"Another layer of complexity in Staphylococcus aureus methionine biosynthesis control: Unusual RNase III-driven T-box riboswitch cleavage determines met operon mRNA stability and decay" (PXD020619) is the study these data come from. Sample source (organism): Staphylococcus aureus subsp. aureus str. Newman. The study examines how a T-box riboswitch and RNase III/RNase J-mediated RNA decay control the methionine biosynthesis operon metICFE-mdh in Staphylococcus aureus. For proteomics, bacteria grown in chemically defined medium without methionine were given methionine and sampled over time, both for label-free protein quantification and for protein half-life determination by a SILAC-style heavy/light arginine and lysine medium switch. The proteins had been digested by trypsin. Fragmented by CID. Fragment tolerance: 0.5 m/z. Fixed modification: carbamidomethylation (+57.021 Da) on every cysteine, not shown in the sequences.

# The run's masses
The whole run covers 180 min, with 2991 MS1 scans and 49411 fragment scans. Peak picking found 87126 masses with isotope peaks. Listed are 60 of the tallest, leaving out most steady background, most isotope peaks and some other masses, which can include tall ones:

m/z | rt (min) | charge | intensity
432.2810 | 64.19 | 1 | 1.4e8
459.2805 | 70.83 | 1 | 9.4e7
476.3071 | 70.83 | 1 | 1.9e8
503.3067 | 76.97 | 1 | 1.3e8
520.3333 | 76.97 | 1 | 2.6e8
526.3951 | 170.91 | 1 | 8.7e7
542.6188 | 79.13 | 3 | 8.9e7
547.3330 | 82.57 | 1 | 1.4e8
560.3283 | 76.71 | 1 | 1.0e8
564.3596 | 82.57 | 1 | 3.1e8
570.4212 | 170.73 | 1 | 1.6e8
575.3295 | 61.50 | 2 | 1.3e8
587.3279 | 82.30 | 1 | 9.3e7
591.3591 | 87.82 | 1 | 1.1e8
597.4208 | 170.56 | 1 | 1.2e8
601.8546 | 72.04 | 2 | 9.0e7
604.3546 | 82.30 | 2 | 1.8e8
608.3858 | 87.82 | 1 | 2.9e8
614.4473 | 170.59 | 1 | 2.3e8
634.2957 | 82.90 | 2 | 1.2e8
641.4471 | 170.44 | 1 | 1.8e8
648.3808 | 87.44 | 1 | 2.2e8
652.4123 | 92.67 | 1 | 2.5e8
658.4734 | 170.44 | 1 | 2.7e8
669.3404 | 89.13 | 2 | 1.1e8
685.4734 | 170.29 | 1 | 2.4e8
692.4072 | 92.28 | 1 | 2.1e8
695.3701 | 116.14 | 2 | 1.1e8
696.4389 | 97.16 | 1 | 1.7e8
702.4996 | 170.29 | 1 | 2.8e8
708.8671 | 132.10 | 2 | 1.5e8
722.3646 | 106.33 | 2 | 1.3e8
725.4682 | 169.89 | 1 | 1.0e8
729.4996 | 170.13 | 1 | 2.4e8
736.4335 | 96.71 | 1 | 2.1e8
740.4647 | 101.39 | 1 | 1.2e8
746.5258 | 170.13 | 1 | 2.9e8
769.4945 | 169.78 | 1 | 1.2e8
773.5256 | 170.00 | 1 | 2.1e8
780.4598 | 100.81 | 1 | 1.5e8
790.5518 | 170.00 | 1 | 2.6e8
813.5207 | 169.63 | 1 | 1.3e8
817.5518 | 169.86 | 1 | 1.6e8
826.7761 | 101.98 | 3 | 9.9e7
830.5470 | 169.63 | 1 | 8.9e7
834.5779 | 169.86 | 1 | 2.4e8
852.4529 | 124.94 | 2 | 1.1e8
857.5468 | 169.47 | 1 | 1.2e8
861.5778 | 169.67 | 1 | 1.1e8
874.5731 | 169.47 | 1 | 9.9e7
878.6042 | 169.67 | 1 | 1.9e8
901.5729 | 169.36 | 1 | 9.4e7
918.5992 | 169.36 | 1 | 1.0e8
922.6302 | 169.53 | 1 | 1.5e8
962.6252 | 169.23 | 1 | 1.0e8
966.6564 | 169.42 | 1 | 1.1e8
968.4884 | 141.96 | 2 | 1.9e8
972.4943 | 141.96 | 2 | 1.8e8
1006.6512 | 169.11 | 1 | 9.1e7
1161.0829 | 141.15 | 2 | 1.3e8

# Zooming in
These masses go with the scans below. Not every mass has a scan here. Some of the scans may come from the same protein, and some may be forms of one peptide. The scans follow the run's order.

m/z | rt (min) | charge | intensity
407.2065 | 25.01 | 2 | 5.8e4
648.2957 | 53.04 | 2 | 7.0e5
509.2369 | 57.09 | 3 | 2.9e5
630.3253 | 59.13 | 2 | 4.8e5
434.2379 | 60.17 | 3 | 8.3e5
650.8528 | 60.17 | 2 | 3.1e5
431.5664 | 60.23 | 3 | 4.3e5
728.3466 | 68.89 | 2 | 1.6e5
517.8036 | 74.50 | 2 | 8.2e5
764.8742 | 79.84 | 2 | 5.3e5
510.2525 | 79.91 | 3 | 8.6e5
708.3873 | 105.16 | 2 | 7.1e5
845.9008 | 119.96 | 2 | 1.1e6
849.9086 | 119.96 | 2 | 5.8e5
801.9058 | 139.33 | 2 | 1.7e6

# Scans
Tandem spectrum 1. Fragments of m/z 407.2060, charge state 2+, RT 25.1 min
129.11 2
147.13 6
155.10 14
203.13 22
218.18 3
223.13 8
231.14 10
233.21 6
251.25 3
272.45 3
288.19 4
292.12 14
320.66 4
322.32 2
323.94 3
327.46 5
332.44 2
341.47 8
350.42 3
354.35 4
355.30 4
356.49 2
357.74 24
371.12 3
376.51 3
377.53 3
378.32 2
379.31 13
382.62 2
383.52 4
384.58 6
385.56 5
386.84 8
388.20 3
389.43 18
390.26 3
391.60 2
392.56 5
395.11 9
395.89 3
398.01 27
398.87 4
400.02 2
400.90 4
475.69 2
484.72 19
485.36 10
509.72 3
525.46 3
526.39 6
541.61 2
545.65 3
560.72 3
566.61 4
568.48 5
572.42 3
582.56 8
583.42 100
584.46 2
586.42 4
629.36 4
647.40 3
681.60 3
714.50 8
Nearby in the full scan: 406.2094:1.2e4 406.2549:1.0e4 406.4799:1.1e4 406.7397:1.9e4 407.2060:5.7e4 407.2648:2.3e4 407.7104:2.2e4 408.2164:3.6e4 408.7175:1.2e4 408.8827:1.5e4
What each peak is: 322.32 [y2+], 379.31 [y3+], 526.39 [y4+], 583.42 [y5+], 292.12 [y5++], 714.50 [y6+], 357.74 [y6++], 231.14 [b2+], 288.19 [b3+], 629.36 [b6+], 203.13 [a2+], 584.46 [y5+ M+1]
Peptide: VMGFGHR[+10.0083] (prob. 0.99)
Source protein: Citrate synthase (citZ, A0A0H3K8Z0)

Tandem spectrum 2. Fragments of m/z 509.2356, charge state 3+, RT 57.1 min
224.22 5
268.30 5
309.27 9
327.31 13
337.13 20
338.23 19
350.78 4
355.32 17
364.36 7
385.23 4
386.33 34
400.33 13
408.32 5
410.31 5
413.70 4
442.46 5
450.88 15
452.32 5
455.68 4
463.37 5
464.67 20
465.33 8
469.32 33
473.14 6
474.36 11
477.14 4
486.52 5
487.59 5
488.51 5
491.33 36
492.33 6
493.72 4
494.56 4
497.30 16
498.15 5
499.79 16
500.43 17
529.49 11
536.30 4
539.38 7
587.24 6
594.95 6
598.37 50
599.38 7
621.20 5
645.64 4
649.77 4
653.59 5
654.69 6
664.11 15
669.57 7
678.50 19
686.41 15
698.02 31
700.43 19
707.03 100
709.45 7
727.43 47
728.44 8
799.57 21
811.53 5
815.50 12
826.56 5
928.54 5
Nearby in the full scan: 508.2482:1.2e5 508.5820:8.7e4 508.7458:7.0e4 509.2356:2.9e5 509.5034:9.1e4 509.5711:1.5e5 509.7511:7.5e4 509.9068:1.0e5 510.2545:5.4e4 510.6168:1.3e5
What each peak is: 338.23 [y2+], 469.32 [y3+], 598.37 [y4+], 727.43 [y5+], 826.56 [y6+], 678.50 [y10++], 707.03 [y11++], 442.46 [b4+], 700.43 [b6+], 350.78 [b6++], 799.57 [b7+], 400.33 [b7++], 928.54 [b8+], 464.67 [b8++], 529.49 [b9++], 594.95 [b10++], 452.32 [y3-NH3+], 709.45 [y5-H2O+], 698.02 [y11-H2O++], 268.30 [b3-H2O+], 599.38 [y4+ M+1], 728.44 [y5+ M+1]
Peptide: IGDREEVEEMYR (prob. 0.99)
Source protein: Uncharacterized protein (NWMN_1354, A0A0H3KCS1)

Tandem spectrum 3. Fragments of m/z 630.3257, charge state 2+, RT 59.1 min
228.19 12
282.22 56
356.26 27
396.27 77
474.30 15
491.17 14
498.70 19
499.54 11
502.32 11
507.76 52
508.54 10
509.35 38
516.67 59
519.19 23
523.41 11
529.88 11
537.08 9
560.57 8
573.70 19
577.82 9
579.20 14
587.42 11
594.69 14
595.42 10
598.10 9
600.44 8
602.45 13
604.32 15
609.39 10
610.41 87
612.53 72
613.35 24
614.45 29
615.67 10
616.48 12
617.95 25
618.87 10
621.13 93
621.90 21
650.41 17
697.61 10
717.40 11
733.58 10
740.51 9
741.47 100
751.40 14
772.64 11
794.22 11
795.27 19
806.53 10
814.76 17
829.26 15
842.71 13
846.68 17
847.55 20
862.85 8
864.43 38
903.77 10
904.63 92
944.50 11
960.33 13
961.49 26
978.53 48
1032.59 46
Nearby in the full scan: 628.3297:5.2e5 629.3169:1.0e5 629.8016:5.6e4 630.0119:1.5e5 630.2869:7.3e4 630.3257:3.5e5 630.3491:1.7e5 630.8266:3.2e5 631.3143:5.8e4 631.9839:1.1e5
What each peak is: 282.22 [y2+], 396.27 [y3+], 509.35 [y4+], 610.41 [y5+], 741.47 [y6+], 904.63 [y7+], 1032.59 [y8+], 516.67 [y8++], 228.19 [b2+], 356.26 [b3+], 519.19 [b4+], 650.41 [b5+], 751.40 [b6+], 864.43 [b7+], 978.53 [b8+], 502.32 [b4-NH3+], 961.49 [b8-NH3+], 621.13 [p-H2O++]
Peptide: LNQYMTLNPR[+10.0083] (prob. 0.99)
Source protein: Citrate synthase (citZ, A0A0H3K8Z0)

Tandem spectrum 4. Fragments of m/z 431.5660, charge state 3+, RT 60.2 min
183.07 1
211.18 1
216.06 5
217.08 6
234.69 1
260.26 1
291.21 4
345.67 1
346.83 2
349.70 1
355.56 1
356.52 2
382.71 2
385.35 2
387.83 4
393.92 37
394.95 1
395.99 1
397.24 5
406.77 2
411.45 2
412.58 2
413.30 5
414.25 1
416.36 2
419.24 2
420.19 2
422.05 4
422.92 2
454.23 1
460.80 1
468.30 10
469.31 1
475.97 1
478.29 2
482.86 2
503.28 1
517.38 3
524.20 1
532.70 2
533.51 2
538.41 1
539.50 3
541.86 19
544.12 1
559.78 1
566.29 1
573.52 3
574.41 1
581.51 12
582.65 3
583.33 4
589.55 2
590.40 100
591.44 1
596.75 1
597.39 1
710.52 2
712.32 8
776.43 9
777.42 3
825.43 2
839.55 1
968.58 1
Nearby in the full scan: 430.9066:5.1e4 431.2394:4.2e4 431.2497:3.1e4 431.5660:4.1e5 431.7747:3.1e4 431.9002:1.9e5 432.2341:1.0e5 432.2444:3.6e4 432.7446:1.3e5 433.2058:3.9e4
What each peak is: 397.24 [y3+], 468.30 [y4+], 291.21 [y5++], 710.52 [y6+], 420.19 [y7++], 541.86 [y9++], 590.40 [y10++], 393.92 [y10+++], 583.33 [b5+], 712.32 [b6+], 413.30 [b7++], 517.38 [b9++], 346.83 [y6-H2O++], 581.51 [y5+ or y10-H2O++], 469.31 [y4+ M+1]
Peptide: LPNEEELAHLK (prob. 0.99)
Source protein: Citrate synthase (citZ, A0A0H3K8Z0)

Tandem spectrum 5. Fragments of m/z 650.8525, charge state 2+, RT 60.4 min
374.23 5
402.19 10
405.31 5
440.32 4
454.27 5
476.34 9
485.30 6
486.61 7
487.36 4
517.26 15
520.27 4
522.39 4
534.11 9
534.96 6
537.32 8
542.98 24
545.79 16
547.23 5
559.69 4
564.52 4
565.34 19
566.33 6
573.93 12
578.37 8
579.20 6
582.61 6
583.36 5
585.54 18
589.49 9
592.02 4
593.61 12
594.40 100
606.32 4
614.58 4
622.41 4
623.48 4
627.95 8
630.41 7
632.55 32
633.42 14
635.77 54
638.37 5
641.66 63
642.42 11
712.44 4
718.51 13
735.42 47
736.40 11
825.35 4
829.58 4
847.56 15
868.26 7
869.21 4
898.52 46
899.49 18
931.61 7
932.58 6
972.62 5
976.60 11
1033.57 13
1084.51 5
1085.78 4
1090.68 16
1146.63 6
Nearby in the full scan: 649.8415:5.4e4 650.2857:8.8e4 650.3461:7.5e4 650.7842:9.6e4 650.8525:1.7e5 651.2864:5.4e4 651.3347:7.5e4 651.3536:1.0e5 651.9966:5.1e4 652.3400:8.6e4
Relative to scan 4, this peptide measures about 8.01 Da heavier. Recurring here: that scan's b5+ and b6+. Shifted by that mass, divided by the ion's charge: that scan's y3+ to 405.31, y4+ to 476.34, y6+ to 718.51, y9++ to 545.79, y10++ to 594.40.
What each peak is: 405.31 [y3+], 476.34 [y4+], 589.49 [y5+], 718.51 [y6+], 847.56 [y7+], 976.60 [y8+], 1090.68 [y9+], 545.79 [y9++], 594.40 [y10++], 454.27 [b4+], 583.36 [b5+], 712.44 [b6+], 825.35 [b7+], 1033.57 [b9+], 1146.63 [b10+], 573.93 [b10++], 829.58 [y7-H2O+], 585.54 [y10-H2O++], 565.34 [b5-H2O+], 641.66 [p-H2O++]
Peptide: LPNEEELAHLK[+8.0142] (prob. 0.99)
Source protein: Citrate synthase (citZ, A0A0H3K8Z0)

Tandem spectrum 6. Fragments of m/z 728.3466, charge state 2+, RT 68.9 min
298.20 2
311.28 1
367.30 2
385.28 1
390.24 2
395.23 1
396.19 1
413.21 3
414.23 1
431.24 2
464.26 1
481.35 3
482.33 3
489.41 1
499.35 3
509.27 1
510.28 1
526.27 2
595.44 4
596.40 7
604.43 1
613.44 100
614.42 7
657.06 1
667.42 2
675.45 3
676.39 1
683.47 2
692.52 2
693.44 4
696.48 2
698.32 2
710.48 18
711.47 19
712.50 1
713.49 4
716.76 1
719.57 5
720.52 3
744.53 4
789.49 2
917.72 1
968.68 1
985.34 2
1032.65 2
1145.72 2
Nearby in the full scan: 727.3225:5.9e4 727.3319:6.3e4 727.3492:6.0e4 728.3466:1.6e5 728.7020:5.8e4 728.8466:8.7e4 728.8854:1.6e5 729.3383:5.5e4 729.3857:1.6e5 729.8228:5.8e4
What each peak is: 675.45 [y6+], 1032.65 [y9+], 667.42 [b5+], 719.57 [p-H2O++], 676.39 [y6+ M+1]
Peptide: YFIDQNADVSQR (prob. 0.90)
Source protein: Ribosomal RNA small subunit methyltransferase E (NWMN_1480, A0A0H3K8T5)

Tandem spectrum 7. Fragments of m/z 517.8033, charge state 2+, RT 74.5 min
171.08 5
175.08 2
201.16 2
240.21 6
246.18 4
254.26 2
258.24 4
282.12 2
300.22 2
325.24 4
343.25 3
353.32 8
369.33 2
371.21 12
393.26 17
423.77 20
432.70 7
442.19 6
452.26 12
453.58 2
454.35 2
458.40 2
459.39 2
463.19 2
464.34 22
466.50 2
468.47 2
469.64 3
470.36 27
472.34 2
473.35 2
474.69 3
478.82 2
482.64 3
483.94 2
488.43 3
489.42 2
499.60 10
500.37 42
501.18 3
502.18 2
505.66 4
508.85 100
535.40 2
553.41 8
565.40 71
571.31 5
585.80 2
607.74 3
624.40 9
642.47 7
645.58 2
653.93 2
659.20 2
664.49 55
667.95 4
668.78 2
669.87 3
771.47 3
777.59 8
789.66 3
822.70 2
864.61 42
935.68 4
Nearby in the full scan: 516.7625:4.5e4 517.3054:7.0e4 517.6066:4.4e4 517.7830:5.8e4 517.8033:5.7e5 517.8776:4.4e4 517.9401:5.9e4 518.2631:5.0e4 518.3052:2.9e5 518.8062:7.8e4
What each peak is: 246.18 [y2+], 393.26 [y3+], 464.34 [y4+], 565.40 [y5+], 664.49 [y6+], 777.59 [y7+], 864.61 [y8+], 935.68 [y9+], 468.47 [y9++], 171.08 [b2+], 258.24 [b3+], 371.21 [b4+], 470.36 [b5+], 571.31 [b6+], 642.47 [b7+], 789.66 [b8+], 423.77 [y8-H2O++], 240.21 [b3-H2O+], 353.32 [b4-H2O+], 452.26 [b5-H2O+], 553.41 [b6-H2O+], 624.40 [b7-H2O+], 771.47 [b8-H2O+], 343.25 [a4+], 508.85 [p-H2O++]
Peptide: VASLVTAFAR (prob. 0.99)
Source protein: Citrate synthase (citZ, A0A0H3K8Z0)

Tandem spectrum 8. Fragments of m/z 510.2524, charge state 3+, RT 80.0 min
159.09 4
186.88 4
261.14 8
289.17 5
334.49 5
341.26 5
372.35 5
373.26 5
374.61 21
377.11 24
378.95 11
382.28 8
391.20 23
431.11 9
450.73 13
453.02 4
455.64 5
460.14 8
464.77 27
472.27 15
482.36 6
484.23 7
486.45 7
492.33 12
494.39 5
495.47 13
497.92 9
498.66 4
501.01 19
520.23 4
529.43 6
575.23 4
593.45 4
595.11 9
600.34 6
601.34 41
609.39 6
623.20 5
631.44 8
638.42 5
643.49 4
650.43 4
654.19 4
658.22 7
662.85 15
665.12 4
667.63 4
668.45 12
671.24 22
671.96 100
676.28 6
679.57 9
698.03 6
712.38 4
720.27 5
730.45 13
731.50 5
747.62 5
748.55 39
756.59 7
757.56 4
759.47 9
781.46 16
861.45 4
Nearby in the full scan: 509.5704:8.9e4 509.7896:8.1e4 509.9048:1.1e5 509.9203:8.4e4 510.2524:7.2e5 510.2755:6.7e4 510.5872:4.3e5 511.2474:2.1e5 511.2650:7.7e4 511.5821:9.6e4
What each peak is: 341.26 [y3+], 472.27 [y4+], 601.34 [y5+], 748.55 [y6+], 374.61 [y6++], 861.45 [y7+], 643.49 [y10++], 671.96 [y11++], 668.45 [b6+], 781.46 [b7+], 391.20 [b7++], 464.77 [b8++], 529.43 [b9++], 595.11 [b10++], 638.42 [b11++], 730.45 [y6-H2O+], 159.09 [a2+], 731.50 [y6-H2O+ M+1]
Peptide: DAGR[+10.0083]EELFEMSVK[+8.0142] (prob. 0.99)
Source protein: Citrate synthase (citZ, A0A0H3K8Z0)

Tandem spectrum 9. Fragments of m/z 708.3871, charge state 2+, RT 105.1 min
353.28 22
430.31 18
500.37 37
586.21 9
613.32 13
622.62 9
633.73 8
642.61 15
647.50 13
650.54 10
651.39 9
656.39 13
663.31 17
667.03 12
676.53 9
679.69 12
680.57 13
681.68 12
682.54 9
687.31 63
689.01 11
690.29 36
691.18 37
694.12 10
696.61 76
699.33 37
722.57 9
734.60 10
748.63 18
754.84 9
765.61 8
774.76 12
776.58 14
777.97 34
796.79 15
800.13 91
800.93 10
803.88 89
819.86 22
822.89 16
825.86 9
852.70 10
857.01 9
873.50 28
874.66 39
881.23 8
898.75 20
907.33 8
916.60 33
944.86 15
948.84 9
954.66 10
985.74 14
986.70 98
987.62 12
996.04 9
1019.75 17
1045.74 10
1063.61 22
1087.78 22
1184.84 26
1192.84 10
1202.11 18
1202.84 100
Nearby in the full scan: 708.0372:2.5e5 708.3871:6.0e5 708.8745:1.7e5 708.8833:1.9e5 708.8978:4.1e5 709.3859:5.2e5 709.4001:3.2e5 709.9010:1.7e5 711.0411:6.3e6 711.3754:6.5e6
What each peak is: 353.28 [y3+], 500.37 [y4+], 776.58 [y6+], 986.70 [y8+], 1087.78 [y9+], 1202.84 [y10+], 430.31 [b4+], 916.60 [b8+], 1063.61 [b9+], 1045.74 [b9-H2O+], 699.33 [p-H2O++], 987.62 [y8+ M+1]
Peptide: NVDTPLYLFPTK[+8.0142] (prob. 0.99)
Source protein: Aldehyde dehydrogenase (NWMN_1858, A0A0H3KDU5)

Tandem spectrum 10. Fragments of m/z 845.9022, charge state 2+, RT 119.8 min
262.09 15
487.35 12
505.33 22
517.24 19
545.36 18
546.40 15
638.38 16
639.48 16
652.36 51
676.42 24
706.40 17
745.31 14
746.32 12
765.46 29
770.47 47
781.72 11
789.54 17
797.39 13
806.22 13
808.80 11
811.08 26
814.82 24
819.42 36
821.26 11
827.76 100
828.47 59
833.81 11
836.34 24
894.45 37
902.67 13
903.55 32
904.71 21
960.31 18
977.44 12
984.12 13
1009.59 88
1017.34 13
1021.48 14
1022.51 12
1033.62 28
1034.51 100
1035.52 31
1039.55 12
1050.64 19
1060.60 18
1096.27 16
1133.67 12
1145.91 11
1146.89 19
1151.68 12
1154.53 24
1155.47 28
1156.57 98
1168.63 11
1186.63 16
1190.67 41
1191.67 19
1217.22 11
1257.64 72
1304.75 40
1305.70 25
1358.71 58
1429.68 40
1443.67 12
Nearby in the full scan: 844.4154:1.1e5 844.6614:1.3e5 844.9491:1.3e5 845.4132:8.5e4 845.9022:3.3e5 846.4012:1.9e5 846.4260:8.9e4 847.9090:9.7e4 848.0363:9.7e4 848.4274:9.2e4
What each peak is: 505.33 [y4+], 652.36 [y5+], 765.46 [y6+], 894.45 [y7+], 1009.59 [y8+], 1156.57 [y9+], 1257.64 [y10+], 1358.71 [y11+], 1429.68 [y12+], 262.09 [b2+], 797.39 [b7+], 1039.55 [b9+], 1186.63 [b10+], 1443.67 [b12+], 487.35 [y4-H2O+], 517.24 [b5-H2O+], 1021.48 [b9-H2O+], 1168.63 [b10-H2O+]
Peptide: FNATTFDELFEQTK (prob. 0.99)
Source protein: Uncharacterized protein (NWMN_1354, A0A0H3KCS1)

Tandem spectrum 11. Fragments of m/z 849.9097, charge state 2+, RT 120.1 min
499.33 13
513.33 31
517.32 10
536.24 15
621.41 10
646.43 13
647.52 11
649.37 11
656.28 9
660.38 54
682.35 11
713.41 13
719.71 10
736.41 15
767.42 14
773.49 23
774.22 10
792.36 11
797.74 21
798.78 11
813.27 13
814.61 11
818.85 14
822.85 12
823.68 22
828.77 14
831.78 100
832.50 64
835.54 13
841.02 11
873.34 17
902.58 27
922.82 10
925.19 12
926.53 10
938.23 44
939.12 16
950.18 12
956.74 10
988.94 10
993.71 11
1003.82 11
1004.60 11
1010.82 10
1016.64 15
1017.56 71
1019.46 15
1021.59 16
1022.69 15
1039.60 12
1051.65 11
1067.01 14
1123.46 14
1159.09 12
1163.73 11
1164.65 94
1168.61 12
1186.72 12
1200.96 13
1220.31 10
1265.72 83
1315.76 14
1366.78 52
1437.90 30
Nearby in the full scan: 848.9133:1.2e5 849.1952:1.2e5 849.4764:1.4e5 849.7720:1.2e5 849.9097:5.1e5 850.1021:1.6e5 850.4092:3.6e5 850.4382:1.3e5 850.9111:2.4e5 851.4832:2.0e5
Compared with scan 10, this peptide measures about 8.02 Da heavier. The peaks in common include that scan's b9+ and b10+. Shifted by that mass: scan 10's y4+ to 513.33, y5+ to 660.38, y6+ to 773.49, y7+ to 902.58, y8+ to 1017.56.
What each peak is: 513.33 [y4+], 660.38 [y5+], 773.49 [y6+], 902.58 [y7+], 1017.56 [y8+], 1164.65 [y9+], 1265.72 [y10+], 1366.78 [y11+], 1437.90 [y12+], 682.35 [b6+], 926.53 [b8+], 1039.60 [b9+], 1186.72 [b10+], 1315.76 [b11+], 517.32 [b5-H2O+], 1021.59 [b9-H2O+], 1168.61 [b10-H2O+], 841.02 [p-H2O++]
Peptide: FNATTFDELFEQTK[+8.0142] (prob. 0.99)
Source protein: Uncharacterized protein (NWMN_1354, A0A0H3KCS1)

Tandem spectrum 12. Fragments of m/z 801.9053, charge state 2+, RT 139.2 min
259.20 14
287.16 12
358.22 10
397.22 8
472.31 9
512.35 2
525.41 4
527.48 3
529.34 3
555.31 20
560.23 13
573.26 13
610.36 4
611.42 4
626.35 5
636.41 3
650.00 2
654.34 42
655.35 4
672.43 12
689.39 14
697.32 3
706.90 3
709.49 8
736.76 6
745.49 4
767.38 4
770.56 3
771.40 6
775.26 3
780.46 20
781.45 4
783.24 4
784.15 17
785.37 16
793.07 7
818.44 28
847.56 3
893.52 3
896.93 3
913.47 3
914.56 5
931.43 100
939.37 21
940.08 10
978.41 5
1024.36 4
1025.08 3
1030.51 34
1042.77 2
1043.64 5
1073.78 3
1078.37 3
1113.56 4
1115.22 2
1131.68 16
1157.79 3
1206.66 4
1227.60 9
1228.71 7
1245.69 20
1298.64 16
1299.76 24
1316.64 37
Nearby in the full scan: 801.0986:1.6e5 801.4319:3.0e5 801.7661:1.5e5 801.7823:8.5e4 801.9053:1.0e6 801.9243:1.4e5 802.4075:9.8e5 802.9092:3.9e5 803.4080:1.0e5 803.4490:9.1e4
What each peak is: 397.22 [y3+], 560.23 [y4+], 689.39 [y5+], 818.44 [y6+], 931.43 [y7+], 1030.51 [y8+], 1131.68 [y9+], 1245.69 [y10+], 1316.64 [y11+], 287.16 [b2+], 358.22 [b3+], 472.31 [b4+], 573.26 [b5+], 672.43 [b6+], 914.56 [b8+], 1043.64 [b9+], 1206.66 [b10+], 913.47 [y7-H2O+], 1113.56 [y9-H2O+], 1227.60 [y10-H2O+], 1298.64 [y11-H2O+], 555.31 [b5-H2O+], 654.34 [b6-H2O+], 767.38 [b7-H2O+], 259.20 [a2+], 793.07 [p-H2O++], 1228.71 [y10-H2O+ M+1]
Peptide: [+26.0157]-LFANTVIEEYSYK (prob. 0.75)
Source protein: Phosphoribosylformylglycinamidine synthase subunit PurS (purS, A0A0H3JUS1), if the peptide is right

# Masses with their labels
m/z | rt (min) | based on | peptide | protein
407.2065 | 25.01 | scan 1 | VMGFGHR[+10.0083] | citZ
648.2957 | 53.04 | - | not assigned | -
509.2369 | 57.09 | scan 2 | IGDREEVEEMYR | Uncharacterized protein (A0A0H3KCS1)
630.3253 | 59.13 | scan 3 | LNQYMTLNPR[+10.0083] | citZ
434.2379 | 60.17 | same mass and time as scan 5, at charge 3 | LPNEEELAHLK[+8.0142] | citZ
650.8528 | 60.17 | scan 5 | LPNEEELAHLK[+8.0142] | citZ
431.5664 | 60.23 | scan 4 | LPNEEELAHLK | citZ
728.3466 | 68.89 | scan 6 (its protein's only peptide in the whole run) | YFIDQNADVSQR | Ribosomal RNA small subunit methyltransferase E (A0A0H3K8T5) (rests on one peptide)
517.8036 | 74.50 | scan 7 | VASLVTAFAR | citZ
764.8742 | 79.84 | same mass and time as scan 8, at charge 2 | DAGR[+10.0083]EELFEMSVK[+8.0142] | citZ
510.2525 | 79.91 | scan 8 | DAGR[+10.0083]EELFEMSVK[+8.0142] | citZ
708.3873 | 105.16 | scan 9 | NVDTPLYLFPTK[+8.0142] | Aldehyde dehydrogenase (A0A0H3KDU5)
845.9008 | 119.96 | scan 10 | FNATTFDELFEQTK | Uncharacterized protein (A0A0H3KCS1)
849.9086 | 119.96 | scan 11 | FNATTFDELFEQTK[+8.0142] | Uncharacterized protein (A0A0H3KCS1)
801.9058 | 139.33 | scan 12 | [+26.0157]-LFANTVIEEYSYK (uncertain) | purS, if the peptide is right

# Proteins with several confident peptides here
- Scans 1, 3, 4, 5, 7 and 8: 5 peptides of Citrate synthase (citZ, A0A0H3K8Z0). These scans cover residues 54-64, 67-76, 128-137, 253-259 and 281-293 of its 373 residues.
- Scans 2, 10 and 11: 2 peptides of Uncharacterized protein (NWMN_1354, A0A0H3KCS1). These scans cover residues 63-76 and 309-320 of its 381 residues.